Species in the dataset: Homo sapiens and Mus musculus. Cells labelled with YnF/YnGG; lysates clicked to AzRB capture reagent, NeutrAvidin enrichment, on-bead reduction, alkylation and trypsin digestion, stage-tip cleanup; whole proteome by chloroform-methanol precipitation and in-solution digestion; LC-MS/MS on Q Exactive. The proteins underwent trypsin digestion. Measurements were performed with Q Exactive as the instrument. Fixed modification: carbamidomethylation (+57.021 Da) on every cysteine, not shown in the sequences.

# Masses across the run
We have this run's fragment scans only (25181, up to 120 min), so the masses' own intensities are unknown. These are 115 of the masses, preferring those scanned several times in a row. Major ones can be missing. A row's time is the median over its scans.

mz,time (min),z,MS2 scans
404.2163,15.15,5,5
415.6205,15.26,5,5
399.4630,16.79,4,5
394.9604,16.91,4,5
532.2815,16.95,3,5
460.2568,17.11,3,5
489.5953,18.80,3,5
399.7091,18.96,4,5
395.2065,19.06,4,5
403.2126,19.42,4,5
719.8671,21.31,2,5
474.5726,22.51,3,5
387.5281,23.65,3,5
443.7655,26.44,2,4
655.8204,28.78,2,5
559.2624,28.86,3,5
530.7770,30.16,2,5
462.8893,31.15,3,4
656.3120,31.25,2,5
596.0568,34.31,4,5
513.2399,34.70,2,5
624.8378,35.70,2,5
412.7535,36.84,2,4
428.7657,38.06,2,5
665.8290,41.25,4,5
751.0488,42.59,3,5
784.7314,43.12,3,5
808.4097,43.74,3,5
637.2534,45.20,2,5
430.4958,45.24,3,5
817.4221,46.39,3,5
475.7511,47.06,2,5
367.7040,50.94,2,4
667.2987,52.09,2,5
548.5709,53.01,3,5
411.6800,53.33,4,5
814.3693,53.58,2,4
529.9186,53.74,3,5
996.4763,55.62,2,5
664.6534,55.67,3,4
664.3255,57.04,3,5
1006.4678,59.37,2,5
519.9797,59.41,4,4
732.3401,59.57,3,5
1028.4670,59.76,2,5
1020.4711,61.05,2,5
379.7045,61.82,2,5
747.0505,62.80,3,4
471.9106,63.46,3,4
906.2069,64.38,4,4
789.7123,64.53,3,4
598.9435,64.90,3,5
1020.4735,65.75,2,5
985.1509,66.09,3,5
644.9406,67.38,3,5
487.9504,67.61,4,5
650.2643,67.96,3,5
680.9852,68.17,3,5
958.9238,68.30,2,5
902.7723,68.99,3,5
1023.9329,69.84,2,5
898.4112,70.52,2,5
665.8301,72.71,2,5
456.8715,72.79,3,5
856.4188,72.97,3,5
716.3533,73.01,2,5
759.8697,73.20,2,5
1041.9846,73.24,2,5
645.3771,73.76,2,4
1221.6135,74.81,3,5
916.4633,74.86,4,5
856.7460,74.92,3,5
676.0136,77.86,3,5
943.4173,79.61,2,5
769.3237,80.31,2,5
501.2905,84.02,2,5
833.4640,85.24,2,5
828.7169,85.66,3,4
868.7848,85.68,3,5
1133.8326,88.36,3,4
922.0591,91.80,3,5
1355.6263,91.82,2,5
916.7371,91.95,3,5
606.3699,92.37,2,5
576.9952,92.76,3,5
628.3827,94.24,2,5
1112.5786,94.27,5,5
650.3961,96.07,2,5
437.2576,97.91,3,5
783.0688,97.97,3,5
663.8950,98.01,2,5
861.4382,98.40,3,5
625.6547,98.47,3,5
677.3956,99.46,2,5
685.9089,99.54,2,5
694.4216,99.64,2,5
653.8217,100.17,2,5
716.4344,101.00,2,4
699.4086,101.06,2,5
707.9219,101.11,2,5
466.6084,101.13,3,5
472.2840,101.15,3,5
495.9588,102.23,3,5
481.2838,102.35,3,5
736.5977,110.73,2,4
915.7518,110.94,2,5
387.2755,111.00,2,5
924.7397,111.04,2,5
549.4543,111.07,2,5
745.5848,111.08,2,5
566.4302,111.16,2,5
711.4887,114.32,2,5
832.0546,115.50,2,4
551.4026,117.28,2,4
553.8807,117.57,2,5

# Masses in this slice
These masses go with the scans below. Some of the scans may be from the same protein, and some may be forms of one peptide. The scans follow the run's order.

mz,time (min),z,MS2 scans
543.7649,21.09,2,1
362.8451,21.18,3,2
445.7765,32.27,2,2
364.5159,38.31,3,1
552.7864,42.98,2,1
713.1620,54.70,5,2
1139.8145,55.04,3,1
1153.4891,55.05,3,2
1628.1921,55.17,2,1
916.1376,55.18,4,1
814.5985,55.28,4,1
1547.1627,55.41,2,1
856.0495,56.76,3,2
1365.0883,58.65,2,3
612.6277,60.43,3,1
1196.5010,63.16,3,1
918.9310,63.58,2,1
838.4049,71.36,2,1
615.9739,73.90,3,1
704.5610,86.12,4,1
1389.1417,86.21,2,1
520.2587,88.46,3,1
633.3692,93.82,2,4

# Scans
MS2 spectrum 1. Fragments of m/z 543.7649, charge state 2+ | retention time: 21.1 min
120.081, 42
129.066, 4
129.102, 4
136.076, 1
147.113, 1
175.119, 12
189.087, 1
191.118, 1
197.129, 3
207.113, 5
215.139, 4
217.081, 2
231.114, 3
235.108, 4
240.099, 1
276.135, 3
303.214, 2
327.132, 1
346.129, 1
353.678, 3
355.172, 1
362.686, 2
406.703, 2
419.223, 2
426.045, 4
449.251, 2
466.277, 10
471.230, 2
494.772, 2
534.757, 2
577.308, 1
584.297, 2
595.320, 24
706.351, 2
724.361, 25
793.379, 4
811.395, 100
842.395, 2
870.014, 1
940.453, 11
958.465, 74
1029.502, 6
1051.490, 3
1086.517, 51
Annotated peaks: y6 811.395; y7 958.465; p 1086.517; immonium F 120.081; y5 724.361; y4 595.320; y1 175.119; y7-H2O 940.453; y3 466.277; y8 1029.502; FS-CO internal 207.113; b2 129.066; FS internal 235.108; y6-H2O 793.379; b3 276.135; y5-H2O 2+ 353.678; y5 2+ 362.686; SE internal 217.081; y3-NH3 449.251; p-H2O 2+ 534.757; y5-H2O 706.351; y2 303.214; immonium Y 136.076; y4-H2O 577.308; SE-CO internal 189.087
Proposed peptides: {"GAFSEEYKR": "almost certain"}

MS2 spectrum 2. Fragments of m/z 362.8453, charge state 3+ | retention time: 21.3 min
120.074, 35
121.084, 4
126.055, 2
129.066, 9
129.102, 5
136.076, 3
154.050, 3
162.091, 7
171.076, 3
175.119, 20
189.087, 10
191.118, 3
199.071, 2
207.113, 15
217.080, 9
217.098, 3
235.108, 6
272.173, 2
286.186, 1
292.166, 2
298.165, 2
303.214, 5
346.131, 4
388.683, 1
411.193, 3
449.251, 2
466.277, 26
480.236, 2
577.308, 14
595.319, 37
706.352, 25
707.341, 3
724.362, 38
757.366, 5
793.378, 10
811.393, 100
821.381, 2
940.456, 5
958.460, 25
The same neutral mass as scan 1, at another charge and at about the same time. Shared peaks include scan 1's b2, y1, y2, y3, y4, y5, y6 and y7.
Annotated peaks: y6 811.393; y5 724.362; y4 595.319; y3 466.277; y5-H2O 706.352; y7 958.460; y1 175.119; FS-CO internal 207.113; y4-H2O 577.308; SE-CO internal 189.087; y6-H2O 793.378; b2 129.066; SE internal 217.080; FS internal 235.108; y7-H2O 940.456; y2 303.214; y5-NH3 707.341; immonium Y 136.076; FS-H2O internal 217.098; y4 2+ 298.165; y3-NH3 449.251; SE-H2O internal 199.071; YK internal 292.166; y2-NH3 286.186
Proposed peptides: {"GAFSEEYKR": "almost certain"}

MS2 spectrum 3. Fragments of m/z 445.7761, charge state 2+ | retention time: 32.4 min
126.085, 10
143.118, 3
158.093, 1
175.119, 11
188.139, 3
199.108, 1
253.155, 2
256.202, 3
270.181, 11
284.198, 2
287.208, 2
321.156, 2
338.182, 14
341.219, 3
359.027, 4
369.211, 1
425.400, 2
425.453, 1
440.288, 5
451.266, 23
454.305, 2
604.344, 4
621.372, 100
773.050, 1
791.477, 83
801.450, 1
Annotated peaks: y7 791.477; y3 451.266; y2 338.182; y1 175.119; IVG internal 270.181; b5 440.288; a3 256.202; AIVG internal 341.219; a2 143.118; y2-NH3 321.156; b3 284.198; y1-NH3 158.093
Proposed peptides: {"VAIVGLYR": "highly likely"}

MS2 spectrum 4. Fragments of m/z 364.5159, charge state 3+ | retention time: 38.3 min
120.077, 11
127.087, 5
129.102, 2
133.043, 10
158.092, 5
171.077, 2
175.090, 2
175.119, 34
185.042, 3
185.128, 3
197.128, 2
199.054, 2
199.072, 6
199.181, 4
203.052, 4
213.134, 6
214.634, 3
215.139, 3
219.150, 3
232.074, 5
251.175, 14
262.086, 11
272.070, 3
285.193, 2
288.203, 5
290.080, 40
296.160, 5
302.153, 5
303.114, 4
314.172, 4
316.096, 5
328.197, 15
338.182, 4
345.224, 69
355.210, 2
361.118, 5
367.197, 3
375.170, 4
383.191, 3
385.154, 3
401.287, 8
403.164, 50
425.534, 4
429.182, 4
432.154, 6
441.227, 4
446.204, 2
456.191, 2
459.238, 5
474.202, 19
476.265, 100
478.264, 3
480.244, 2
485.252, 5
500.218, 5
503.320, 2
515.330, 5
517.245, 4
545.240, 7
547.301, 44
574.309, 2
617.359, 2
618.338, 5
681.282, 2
Annotated peaks: y3 476.265; y2 345.224; b3 403.164; y4 547.301; b2 290.080; y1 175.119; b4 474.202; y2-NH3 328.197; a2 262.086; a1 133.043; b5 545.240; MK[Acetyl] internal 302.153; y1-NH3 158.092; y3-NH3 459.238; y5 618.338; ELA-H2O internal 296.160; a5 517.245; ELA internal 314.172; a3 375.170; b3-H2O 385.154; b2-H2O 272.070; LA internal 185.128; a4 446.204; b4-H2O 456.191
Proposed peptides: {"CELAAAMK[Acetyl]R": "highly likely"}

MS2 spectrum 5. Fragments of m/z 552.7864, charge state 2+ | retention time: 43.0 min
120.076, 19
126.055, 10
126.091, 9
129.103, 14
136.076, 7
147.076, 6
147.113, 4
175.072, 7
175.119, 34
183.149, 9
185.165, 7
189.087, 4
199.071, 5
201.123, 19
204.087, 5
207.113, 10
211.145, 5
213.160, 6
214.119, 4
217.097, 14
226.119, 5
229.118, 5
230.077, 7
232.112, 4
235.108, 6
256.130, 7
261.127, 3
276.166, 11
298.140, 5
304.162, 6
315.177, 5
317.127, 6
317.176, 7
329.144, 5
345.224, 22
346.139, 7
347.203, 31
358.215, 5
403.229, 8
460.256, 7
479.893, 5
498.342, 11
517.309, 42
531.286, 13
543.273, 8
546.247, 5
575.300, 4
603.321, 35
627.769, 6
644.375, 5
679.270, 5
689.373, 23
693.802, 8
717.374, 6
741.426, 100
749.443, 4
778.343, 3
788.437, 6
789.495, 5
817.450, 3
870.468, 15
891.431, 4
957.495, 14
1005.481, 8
Annotated peaks: y6 741.426; y1 175.119; y7 870.468; y8 957.495; b2-H2O 217.097; y4 531.286; a2 207.113; y3 403.229; b3-H2O 346.139; b2 235.108; y2 304.162; y5 644.375
Proposed peptides: {"FSEPLQVER": "almost certain"}

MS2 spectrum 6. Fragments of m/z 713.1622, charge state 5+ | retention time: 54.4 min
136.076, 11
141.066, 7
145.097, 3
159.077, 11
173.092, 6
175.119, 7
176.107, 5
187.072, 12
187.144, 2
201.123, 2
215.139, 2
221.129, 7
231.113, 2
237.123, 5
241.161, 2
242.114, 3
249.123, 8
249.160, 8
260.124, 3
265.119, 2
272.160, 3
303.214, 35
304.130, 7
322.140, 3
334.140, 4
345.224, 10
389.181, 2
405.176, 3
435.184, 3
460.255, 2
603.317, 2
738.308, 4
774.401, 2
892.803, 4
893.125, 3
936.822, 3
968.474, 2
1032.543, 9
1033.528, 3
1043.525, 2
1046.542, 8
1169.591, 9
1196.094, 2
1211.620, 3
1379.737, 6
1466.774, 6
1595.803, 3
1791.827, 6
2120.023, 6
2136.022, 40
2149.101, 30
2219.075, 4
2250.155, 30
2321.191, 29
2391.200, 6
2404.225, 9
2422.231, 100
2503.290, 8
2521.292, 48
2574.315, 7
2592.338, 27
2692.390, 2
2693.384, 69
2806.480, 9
Annotated peaks: y22 2422.231; y25 2693.384; y23 2521.292; y2 303.214; y20 2250.155; y19 2149.101; y21 2321.191; y24 2592.338; b2 187.072; a2 159.077; immonium Y 136.076; y26 2806.480; y22-H2O 2404.225; FT internal 249.123; y23-H2O 2503.290; y24-H2O 2574.315; GTY-H2O internal 304.130; y1 175.119; FT-CO internal 221.129; TA internal 173.092; TY-CO internal 237.123; b3 334.140; b7-H2O 738.308; TA-CO internal 145.097; TAV internal 272.160; b4 435.184; GTY internal 322.140; y22 2+ 1211.620; TGT internal 260.124; TGT-H2O internal 242.114; TY internal 265.119; IT internal 215.139; y12 3+ 460.255; y21 3+ 774.401; FT-H2O internal 231.113; IT-CO internal 187.144; VT internal 201.123
Proposed peptides: {"GEFTGTYITAVTATSN[Ammonia-loss]EIKESPLHGTQNTINKR": "less likely", "GEFTGTYITAVTATSNEIKESPLHGTQNTIN[Ammonia-loss]KR": "less likely", "GEFTGTYITAVTATSNEIKESPLHGTQN[Ammonia-loss]TINKR": "less likely", "GEFTGTYITAVTATSNEIKESPLHGTQ[Ammonia-loss]NTINKR": "less likely"}

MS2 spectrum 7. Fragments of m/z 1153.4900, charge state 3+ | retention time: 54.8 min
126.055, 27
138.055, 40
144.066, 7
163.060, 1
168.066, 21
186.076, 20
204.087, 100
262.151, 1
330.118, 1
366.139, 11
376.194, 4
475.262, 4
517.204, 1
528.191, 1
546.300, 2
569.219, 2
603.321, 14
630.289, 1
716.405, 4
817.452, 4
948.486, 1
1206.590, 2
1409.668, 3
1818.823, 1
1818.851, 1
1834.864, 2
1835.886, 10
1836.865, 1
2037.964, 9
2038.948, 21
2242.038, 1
Annotated peaks: HexNAc 204.087; HexNAc fragment 138.055; Y1 2038.948; HexNAc-2H2O 168.066; HexNAc-H2O 186.076; y6 603.321; HexHexNAc 366.139; HexNAc fragment 144.066; y8 817.452; y3 376.194; y7 716.405; y4 475.262; y12 1206.590; y5 546.300; Hex2HexNAc 528.191; b4 517.204; Y2 2242.038; b5 630.289; y2 262.151; y9 948.486
Proposed peptides: {"WTNDLGSN[Glycan:HexNAc4Hex5]MTIGAVNSR": "highly likely"}

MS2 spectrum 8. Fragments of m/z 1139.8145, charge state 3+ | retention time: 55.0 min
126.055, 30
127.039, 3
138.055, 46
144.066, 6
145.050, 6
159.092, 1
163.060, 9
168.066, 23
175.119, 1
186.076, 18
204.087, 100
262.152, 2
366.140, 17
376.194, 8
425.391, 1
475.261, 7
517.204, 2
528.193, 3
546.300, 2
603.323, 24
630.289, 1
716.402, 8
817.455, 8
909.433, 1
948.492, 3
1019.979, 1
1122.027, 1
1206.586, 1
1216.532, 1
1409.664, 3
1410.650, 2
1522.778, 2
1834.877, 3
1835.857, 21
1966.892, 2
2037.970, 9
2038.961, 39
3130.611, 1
Annotated peaks: HexNAc 204.087; HexNAc fragment 138.055; Y1 2038.961; y6 603.323; HexNAc-2H2O 168.066; Y0 1835.857; HexNAc-H2O 186.076; HexHexNAc 366.140; y7 716.402; y8 817.455; y3 376.194; y4 475.261; HexNAc fragment 144.066; Hex2HexNAc 528.193; y9 948.492; y5 546.300; b4 517.204; y2 262.152; Y1 2+ 1019.979; b5 630.289; immonium W 159.092; y12 1206.586; b11-NH3 1216.532; y1 175.119
Proposed peptides: {"WTNDLGSN[Glycan:HexNAc3Hex6]MTIGAVNSR": "highly likely"}

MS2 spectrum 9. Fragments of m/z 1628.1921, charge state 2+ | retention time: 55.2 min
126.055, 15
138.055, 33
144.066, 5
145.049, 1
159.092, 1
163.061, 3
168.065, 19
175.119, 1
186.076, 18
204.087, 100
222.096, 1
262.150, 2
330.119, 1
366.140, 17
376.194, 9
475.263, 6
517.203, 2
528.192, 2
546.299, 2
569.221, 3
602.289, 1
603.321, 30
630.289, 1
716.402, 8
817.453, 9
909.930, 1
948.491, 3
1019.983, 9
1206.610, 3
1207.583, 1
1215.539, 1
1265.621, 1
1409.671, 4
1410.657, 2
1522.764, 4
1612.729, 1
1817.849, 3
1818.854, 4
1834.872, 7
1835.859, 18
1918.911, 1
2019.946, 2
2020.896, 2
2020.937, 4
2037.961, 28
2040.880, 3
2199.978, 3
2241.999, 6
Annotated peaks: HexNAc 204.087; HexNAc fragment 138.055; y6 603.321; HexNAc-2H2O 168.065; Y0 1835.859; HexNAc-H2O 186.076; HexHexNAc 366.140; y8 817.453; y3 376.194; Y1 2+ 1019.983; y7 716.402; y4 475.263; HexNAc fragment 144.066; y9 948.491; y5 546.299; b4 517.203; Hex2HexNAc 528.192; y2 262.150; y1 175.119; b11-H2O 1215.539; a5 602.289; b5 630.289; immonium W 159.092
Proposed peptides: {"WTNDLGSN[Glycan:HexNAc3Hex5]MTIGAVNSR": "highly likely"}

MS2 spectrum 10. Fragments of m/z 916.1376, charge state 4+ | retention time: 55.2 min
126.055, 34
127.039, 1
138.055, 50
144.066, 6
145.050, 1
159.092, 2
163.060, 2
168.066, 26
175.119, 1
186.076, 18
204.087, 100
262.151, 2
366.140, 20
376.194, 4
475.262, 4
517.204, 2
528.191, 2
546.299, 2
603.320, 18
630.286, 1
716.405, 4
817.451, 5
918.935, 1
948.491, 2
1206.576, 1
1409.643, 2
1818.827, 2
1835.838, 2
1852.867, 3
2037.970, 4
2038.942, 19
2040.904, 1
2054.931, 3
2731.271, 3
Annotated peaks: no ion series assigned
Proposed peptides: none found

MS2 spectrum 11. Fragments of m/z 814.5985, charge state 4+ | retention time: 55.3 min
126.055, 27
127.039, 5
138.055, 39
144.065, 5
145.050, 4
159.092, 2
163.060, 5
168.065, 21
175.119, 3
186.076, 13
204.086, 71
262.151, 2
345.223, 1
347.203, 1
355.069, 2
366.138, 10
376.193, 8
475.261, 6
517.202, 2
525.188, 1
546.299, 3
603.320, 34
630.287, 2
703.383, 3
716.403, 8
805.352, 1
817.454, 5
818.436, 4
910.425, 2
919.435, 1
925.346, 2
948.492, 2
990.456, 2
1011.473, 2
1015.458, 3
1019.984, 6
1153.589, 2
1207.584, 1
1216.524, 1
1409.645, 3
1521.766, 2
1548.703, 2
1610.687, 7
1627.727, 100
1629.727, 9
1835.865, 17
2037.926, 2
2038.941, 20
Annotated peaks: HexNAc 204.086; HexNAc fragment 138.055; y6 603.320; HexNAc-2H2O 168.065; Y1 2038.941; Y0 1835.865; HexNAc-H2O 186.076; HexHexNAc 366.138; y7 716.403; y3 376.193; Y1 2+ 1019.984; y4 475.261; y8 817.454; HexNAc fragment 144.065; y5 546.299; y1 175.119; y9 948.492; b4 517.202; y2 262.151; immonium W 159.092; b5 630.287; b11-NH3 1216.524
Proposed peptides: {"WTNDLGSN[Glycan:HexNAc3Hex5]MTIGAVNSR": "highly likely"}

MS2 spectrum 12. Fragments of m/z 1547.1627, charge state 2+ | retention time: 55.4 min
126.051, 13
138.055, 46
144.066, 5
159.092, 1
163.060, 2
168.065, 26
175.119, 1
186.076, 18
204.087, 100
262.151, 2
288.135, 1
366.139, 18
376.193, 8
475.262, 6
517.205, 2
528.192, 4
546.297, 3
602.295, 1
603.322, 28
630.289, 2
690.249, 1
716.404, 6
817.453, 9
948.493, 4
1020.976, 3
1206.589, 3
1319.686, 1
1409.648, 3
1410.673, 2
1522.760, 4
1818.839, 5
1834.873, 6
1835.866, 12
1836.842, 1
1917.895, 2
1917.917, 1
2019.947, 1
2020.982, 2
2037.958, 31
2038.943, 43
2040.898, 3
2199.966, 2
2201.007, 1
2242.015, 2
Annotated peaks: HexNAc 204.087; HexNAc fragment 138.055; Y1 2038.943; y6 603.322; HexNAc-2H2O 168.065; HexNAc-H2O 186.076; HexHexNAc 366.139; Y0 1835.866; y8 817.453; y3 376.193; y7 716.404; y4 475.262; HexNAc fragment 144.066; y9 948.493; Hex2HexNAc 528.192; y12 1206.589; y5 546.297; y2 262.151; Y2 2242.015; b4 517.205; b5 630.289; y1 175.119; immonium W 159.092; b2 288.135; a5 602.295; y13 1319.686
Proposed peptides: {"WTNDLGSN[Glycan:HexNAc3Hex4]MTIGAVNSR": "highly likely"}

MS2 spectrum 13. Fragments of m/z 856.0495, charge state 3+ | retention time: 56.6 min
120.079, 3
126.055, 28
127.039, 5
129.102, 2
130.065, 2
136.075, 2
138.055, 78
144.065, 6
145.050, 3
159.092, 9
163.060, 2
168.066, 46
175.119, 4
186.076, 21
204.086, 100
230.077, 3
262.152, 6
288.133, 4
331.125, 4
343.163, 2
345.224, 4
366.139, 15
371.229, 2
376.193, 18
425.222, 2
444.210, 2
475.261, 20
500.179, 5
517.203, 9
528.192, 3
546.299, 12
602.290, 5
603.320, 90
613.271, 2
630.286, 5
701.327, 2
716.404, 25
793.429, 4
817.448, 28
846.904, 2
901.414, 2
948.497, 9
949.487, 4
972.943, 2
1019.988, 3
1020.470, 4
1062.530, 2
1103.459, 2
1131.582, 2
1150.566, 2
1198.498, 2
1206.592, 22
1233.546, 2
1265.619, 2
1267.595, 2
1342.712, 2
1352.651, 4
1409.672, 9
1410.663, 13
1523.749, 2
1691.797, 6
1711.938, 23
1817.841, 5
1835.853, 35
Annotated peaks: no ion series assigned
Proposed peptides: no peptide assigned

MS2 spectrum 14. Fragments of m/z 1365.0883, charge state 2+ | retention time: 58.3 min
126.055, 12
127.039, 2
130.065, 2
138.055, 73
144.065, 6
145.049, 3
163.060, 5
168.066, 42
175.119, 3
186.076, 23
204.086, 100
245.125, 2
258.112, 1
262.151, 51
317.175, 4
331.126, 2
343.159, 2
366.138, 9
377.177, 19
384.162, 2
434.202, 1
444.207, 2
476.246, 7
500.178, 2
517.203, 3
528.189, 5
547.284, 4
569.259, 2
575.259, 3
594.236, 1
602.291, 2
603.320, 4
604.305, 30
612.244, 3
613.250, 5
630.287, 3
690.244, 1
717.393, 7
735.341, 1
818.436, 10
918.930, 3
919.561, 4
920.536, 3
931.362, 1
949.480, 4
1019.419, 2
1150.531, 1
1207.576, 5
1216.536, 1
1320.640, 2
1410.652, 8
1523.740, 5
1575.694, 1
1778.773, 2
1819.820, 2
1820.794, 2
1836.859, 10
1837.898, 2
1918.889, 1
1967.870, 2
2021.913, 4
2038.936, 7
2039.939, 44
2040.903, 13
Annotated peaks: no ion series assigned
Proposed peptides: no reliable match

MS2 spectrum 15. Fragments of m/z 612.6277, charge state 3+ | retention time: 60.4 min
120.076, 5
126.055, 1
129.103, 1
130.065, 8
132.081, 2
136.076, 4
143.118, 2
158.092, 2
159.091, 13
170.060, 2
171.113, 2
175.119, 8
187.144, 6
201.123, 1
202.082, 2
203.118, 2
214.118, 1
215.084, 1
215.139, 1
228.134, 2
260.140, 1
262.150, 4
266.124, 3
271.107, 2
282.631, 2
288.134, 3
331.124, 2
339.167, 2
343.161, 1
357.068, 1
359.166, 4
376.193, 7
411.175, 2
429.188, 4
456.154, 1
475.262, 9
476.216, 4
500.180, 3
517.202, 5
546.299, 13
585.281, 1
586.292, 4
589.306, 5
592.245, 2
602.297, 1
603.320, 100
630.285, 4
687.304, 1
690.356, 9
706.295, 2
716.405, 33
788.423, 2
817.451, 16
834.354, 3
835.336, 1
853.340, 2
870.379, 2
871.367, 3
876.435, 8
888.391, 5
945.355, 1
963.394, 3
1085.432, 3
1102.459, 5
Annotated peaks: y6 603.320; y7 716.405; y8 817.451; immonium W 159.091; y5 546.299; y4 475.262; y1 175.119; y3 376.193; TI-CO internal 187.144; b8 888.391; b10-H2O 1102.459; b4 517.202; y2 262.150; y6-NH3 586.292; b5 630.285; y3-NH3 359.166; b2 288.134; b4-NH3 500.180; SN internal 202.082; b8-H2O 870.379; TND internal 331.124; y1-NH3 158.092; LG-CO internal 143.118; LG internal 171.113; GAV internal 228.134; VN internal 214.118; NDL internal 343.161; TI internal 215.139; a2 260.140; b6 687.304
Proposed peptides: {"WTNDLGSNMTIGAVNSR": "almost certain"}
Likely also present: HQYYNQEWTLWDR (3+), giving b2 266.124; b3 429.188; y4 589.306; y5 690.356; b5 706.295; b6 834.354; y6 876.435; b7 963.394

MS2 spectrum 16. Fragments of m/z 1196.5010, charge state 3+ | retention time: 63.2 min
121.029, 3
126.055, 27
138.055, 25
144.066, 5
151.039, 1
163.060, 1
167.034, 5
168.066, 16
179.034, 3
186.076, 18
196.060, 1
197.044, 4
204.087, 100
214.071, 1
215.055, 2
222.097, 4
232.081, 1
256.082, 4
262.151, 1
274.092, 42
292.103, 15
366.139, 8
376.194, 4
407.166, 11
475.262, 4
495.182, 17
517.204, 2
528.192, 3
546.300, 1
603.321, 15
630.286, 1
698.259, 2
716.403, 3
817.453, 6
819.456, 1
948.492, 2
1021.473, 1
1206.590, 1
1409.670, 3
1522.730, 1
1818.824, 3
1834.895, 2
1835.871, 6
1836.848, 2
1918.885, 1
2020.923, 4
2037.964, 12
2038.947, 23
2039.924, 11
Annotated peaks: HexNAc 204.087; NeuAc-H2O 274.092; HexNAc fragment 138.055; Y1 2038.947; HexNAc-H2O 186.076; HexNAc-2H2O 168.066; NeuAc 292.103; y6 603.321; HexHexNAc 366.139; Y0 1835.871; y8 817.453; HexNAc fragment 144.066; y3 376.194; y4 475.262; y7 716.403; Hex2HexNAc 528.192; y9 948.492; b4 517.204; y5 546.300; y12 1206.590; b5 630.286; y2 262.151
Proposed peptides: {"WTNDLGSN[Glycan:HexNAc4Hex4NeuAc1]MTIGAVNSR": "highly likely"}

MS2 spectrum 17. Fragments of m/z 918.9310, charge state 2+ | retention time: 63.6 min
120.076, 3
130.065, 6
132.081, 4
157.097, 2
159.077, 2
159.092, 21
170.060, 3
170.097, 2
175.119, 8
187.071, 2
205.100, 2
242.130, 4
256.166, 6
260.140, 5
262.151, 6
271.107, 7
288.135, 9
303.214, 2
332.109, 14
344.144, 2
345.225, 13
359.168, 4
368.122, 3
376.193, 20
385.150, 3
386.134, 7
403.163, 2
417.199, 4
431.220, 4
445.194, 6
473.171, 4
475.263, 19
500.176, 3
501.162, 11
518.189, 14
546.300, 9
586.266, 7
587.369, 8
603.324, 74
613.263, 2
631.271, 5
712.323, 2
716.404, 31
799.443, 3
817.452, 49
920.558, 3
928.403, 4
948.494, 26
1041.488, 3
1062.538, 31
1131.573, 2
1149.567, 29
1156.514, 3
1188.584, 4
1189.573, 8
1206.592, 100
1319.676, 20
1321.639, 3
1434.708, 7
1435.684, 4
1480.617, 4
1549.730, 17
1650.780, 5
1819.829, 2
Compared with scan 15, the neutral mass is about 0.99 Da heavier. Shared peaks include scan 15's y1, y2, y3, y4, y5, y6, y7 and y8. Moved by the same mass: scan 15's b4 to 518.189, b5 to 631.271.
Annotated peaks: y12 1206.592; y6 603.324; y8 817.452; y7 716.404; y10 1062.538; y11 1149.567; y9 948.494; immonium W 159.092; y13 1319.676; y3 376.193; y4 475.263; y15 1549.730; b4 518.189; TN[Deamidated]D internal 332.109; b4-NH3 501.162; b2 288.135; y5 546.300; y12-NH3 1189.573; y1 175.119; y14 1434.708; b3-NH3 386.134; TN[Deamidated]DL internal 445.194; y2 262.151; y16 1650.780; b5 631.271; a2 260.140; y12-H2O 1188.584; y3-NH3 359.168; y8-H2O 799.443; b3-H2O 385.150; b4-H2O 500.176; N[Deamidated]DL internal 344.144; b5-H2O 613.263; b3 403.163
Proposed peptides: {"WTN[Deamidated]DLGSNMTIGAVNSR": "almost certain"}

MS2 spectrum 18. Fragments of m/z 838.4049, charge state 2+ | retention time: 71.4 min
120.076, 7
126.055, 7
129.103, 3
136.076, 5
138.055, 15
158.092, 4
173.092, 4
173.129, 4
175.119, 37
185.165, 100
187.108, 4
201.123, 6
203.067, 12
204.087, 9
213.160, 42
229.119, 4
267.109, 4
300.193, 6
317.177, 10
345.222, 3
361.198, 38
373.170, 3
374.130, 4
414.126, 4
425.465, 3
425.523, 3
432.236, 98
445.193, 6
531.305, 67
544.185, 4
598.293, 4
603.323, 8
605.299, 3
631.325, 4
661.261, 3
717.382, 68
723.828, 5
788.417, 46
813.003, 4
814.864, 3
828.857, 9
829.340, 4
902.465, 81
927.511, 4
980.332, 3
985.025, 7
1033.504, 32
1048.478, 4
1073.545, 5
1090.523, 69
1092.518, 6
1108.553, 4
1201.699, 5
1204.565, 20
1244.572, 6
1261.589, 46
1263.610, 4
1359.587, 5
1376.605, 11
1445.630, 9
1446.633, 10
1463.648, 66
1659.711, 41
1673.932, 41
Annotated peaks: a2 185.165; y3 432.236; y7 902.465; y9 1090.523; y5 717.382; y4 531.305; y13 1463.648; y11 1261.589; y6 788.417; b2 213.160; y2 361.198; y1 175.119; y8 1033.504; y10 1204.565; SD internal 203.067; y12 1376.605; y13-NH3 1446.633; y13-H2O 1445.630; b12 1244.572; b3 300.193; y12-NH3 1359.587; y1-NH3 158.092; VS internal 187.108; SDGN internal 374.130
Proposed peptides: {"IVSDGNGMNAWVAWR": "almost certain"}

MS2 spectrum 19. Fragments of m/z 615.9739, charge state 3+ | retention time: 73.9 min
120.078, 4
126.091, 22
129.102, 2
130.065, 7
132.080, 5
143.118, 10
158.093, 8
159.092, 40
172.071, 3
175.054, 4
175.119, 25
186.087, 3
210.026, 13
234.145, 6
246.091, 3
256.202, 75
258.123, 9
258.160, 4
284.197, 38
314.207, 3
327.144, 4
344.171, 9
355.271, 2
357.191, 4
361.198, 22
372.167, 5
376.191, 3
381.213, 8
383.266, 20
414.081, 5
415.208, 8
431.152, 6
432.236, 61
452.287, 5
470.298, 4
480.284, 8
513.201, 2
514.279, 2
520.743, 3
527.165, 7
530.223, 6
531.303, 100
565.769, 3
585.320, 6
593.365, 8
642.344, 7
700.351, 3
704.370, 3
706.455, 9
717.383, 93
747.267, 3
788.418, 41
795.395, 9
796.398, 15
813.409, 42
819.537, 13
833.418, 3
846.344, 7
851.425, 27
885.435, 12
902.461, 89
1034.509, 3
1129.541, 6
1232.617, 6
Compared with scan 18, this peptide measures about 170.10 Da heavier. Shared peaks include scan 18's y1, y2, y3, y4, y5, y6 and y7. Shifted by that mass: that scan's b2 to 383.266 (b3 here), b3 to 470.298 (b4 here).
Annotated peaks: y4 531.303; y5 717.383; y7 902.461; a2 256.202; y3 432.236; b8 813.409; y6 788.418; immonium W 159.092; b2 284.197; y1 175.119; y2 361.198; immonium K(ac)-NH3 126.091; b3 383.266; y7-NH3 885.435; a1 143.118; b8-H2O 795.395; y2-NH3 344.171; AW internal 258.123; y1-NH3 158.093; y3-NH3 415.208; b6 642.344; b5 585.320; NAW internal 372.167; b4-H2O 452.287; AWV internal 357.191; b4 470.298; MN internal 246.091; NA internal 186.087; GN internal 172.071; y5-NH3 700.351; b10-H2O 2+ 520.743; a3 355.271; y4-NH3 514.279
Proposed peptides: {"K[Acetyl]IVSDGNGMNAWVAWR": "highly likely", "[Acetyl]-KIVSDGNGMNAWVAWR": "less likely"}

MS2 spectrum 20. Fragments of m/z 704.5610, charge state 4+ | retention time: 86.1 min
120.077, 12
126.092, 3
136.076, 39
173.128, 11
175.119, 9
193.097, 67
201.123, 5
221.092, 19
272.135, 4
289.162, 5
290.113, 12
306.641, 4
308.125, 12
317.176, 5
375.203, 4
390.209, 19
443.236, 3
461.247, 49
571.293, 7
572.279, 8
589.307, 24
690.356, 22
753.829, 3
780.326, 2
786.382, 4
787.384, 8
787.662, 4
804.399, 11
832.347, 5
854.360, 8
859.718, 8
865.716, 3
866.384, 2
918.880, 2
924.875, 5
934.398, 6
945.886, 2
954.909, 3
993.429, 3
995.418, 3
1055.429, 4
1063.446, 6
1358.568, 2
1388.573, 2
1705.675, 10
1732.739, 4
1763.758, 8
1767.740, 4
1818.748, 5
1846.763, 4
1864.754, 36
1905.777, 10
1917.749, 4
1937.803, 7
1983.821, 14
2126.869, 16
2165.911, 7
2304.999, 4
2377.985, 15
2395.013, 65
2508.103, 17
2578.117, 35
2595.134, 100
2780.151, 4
Annotated peaks: y22 2595.134; a2 193.097; y20 2395.013; y4 461.247; immonium Y 136.076; b16 1864.754; y22-NH3 2578.117; y5 589.307; y6 690.356; b2 221.092; y3 390.209; y21 2508.103; y20-NH3 2377.985; b3-H2O 290.113; b3 308.125; y7 804.399; SL-CO internal 173.128; y1 175.119; y5-NH3 572.279; y7-NH3 787.384; y5-H2O 571.293; b18 2+ 1063.446; y2 289.162; SL internal 201.123; b15-H2O 1732.739; b16-H2O 1846.763; y7-H2O 786.382; y2-NH3 272.135; y22 3+ 865.716; y4-H2O 443.236
Proposed peptides: {"GYSLGNWVCAAKFES[Phospho]NFNTQATNR": "about even"}

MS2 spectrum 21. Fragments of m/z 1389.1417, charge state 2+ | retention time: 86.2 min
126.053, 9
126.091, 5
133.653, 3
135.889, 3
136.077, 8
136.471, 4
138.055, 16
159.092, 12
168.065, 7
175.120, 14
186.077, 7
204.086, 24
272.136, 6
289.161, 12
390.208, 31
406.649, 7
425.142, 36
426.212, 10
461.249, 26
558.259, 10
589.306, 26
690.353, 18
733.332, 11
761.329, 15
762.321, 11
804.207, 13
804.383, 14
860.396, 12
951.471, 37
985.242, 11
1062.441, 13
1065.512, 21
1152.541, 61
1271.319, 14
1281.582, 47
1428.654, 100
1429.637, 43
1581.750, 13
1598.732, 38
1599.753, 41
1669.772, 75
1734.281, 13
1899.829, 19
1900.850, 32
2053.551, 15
Annotated peaks: y12 1428.654; y14 1669.772; y10 1152.541; y11 1281.582; y13 1598.732; y8 951.471; y16 1900.850; y3 390.208; y4 461.249; y5 589.306; y9 1065.512; y6 690.353; b7-NH3 761.329; y7 804.383; y1 175.120; y13-NH3 1581.750; y2 289.161; b8-NH3 860.396; immonium W 159.092; immonium Y 136.077; y2-NH3 272.136; immonium K(ac)-NH3 126.091
Proposed peptides: {"GYSLGNWVCAAK[Acetyl]FESNFNTQATNR": "highly likely"}

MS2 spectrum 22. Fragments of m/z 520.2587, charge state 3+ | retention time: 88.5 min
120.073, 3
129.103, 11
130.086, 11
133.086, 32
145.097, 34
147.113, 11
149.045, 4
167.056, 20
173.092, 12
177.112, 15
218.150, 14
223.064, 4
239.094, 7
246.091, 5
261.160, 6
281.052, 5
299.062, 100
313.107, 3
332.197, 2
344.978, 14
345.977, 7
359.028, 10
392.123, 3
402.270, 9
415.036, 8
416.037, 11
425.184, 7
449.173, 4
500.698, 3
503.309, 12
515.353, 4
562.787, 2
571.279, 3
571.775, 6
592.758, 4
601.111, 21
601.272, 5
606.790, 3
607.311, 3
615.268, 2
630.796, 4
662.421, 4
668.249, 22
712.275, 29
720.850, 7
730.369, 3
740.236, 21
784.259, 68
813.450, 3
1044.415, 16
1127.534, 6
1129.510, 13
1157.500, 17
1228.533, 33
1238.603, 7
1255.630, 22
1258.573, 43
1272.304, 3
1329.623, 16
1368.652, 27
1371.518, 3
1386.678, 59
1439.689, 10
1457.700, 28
Annotated peaks: b7 784.259; y12 1386.678; a2 145.097; b11 1228.533; y13 1457.700; y12-H2O 1368.652; y11 1255.630; b10 1157.500; b9 1044.415; y2 218.150; b2 173.092; y1-NH3 130.086; y1 147.113; y1-H2O 129.103; y13-H2O 1439.689; y4 402.270; y13-NH3 2+ 720.850; y11-NH3 1238.603; LF internal 261.160; MN internal 246.091; y6 662.421; y5 515.353; y10-NH3 2+ 562.787; FLA internal 332.197
Proposed peptides: {"TAMNVNDLFLAIAK + a calcium ion in place of two protons (+37.947 Da) (site open)": "highly likely"}

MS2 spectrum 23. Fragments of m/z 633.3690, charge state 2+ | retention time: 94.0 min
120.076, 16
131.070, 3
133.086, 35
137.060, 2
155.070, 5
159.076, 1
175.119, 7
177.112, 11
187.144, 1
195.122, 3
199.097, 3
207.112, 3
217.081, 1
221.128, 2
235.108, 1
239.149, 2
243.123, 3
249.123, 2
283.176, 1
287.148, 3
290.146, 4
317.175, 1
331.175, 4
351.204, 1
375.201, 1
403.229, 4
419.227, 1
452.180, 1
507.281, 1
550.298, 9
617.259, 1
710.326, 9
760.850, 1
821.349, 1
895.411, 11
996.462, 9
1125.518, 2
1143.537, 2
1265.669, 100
Annotated peaks: no ion series assigned
Proposed peptides: unknown
Part of the spectrum fits: FSESTTVFTGQCFIDR (3+), giving y1 175.119; b2 235.108; y2 290.146; y3 403.229; y4 550.298; y5 710.326; y7 895.411; y8 996.462

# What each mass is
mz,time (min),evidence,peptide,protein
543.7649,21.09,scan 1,GAFSEEYKR,CNP
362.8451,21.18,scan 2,GAFSEEYKR,CNP
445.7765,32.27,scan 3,VAIVGLYR,GBP1 (or a close relative)
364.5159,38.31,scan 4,CELAAAMK[Acetyl]R,"LYZ of Gallus gallus, a contaminant"
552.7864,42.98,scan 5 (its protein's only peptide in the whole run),FSEPLQVER,SAMD9 (rests on one peptide)
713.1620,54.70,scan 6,GEFTGTYITAVTATSN[Ammonia-loss]EIKESPLHGTQNTINKR (only a guess),"AVD of Gallus gallus, a contaminant, if the peptide is right"
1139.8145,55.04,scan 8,WTNDLGSN[Glycan:HexNAc3Hex6]MTIGAVNSR,"AVD of Gallus gallus, a contaminant"
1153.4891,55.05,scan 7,WTNDLGSN[Glycan:HexNAc4Hex5]MTIGAVNSR,"AVD of Gallus gallus, a contaminant"
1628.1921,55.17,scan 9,WTNDLGSN[Glycan:HexNAc3Hex5]MTIGAVNSR,"AVD of Gallus gallus, a contaminant"
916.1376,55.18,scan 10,unlabelled,-
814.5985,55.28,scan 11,WTNDLGSN[Glycan:HexNAc3Hex5]MTIGAVNSR,"AVD of Gallus gallus, a contaminant"
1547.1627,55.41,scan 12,WTNDLGSN[Glycan:HexNAc3Hex4]MTIGAVNSR,"AVD of Gallus gallus, a contaminant"
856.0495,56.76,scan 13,unlabelled,-
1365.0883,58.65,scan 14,unlabelled,-
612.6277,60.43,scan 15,WTNDLGSNMTIGAVNSR,"AVD of Gallus gallus, a contaminant"
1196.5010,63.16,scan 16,WTNDLGSN[Glycan:HexNAc4Hex4NeuAc1]MTIGAVNSR,"AVD of Gallus gallus, a contaminant"
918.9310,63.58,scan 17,WTN[Deamidated]DLGSNMTIGAVNSR,"AVD of Gallus gallus, a contaminant"
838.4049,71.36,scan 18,IVSDGNGMNAWVAWR,"LYZ of Gallus gallus, a contaminant"
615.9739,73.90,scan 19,K[Acetyl]IVSDGNGMNAWVAWR (site uncertain),"LYZ of Gallus gallus, a contaminant"
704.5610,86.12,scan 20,GYSLGNWVCAAKFES[Phospho]NFNTQATNR (uncertain),"LYZ of Gallus gallus, a contaminant, if the peptide is right"
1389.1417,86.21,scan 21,GYSLGNWVCAAK[Acetyl]FESNFNTQATNR,"LYZ of Gallus gallus, a contaminant"
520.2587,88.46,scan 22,TAMNVNDLFLAIAK + a calcium ion in place of two protons (+37.947 Da) (site open),RAB5B
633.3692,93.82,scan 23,unlabelled,-

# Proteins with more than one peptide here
- Scans 4, 18, 19 and 21: 4 peptides of Lysozyme C (LYZ, P00698, Gallus gallus), a common contaminant. These scans cover residues 24-32, 40-63 and 115-130 of its 147 residues. Scan 20 may belong here too.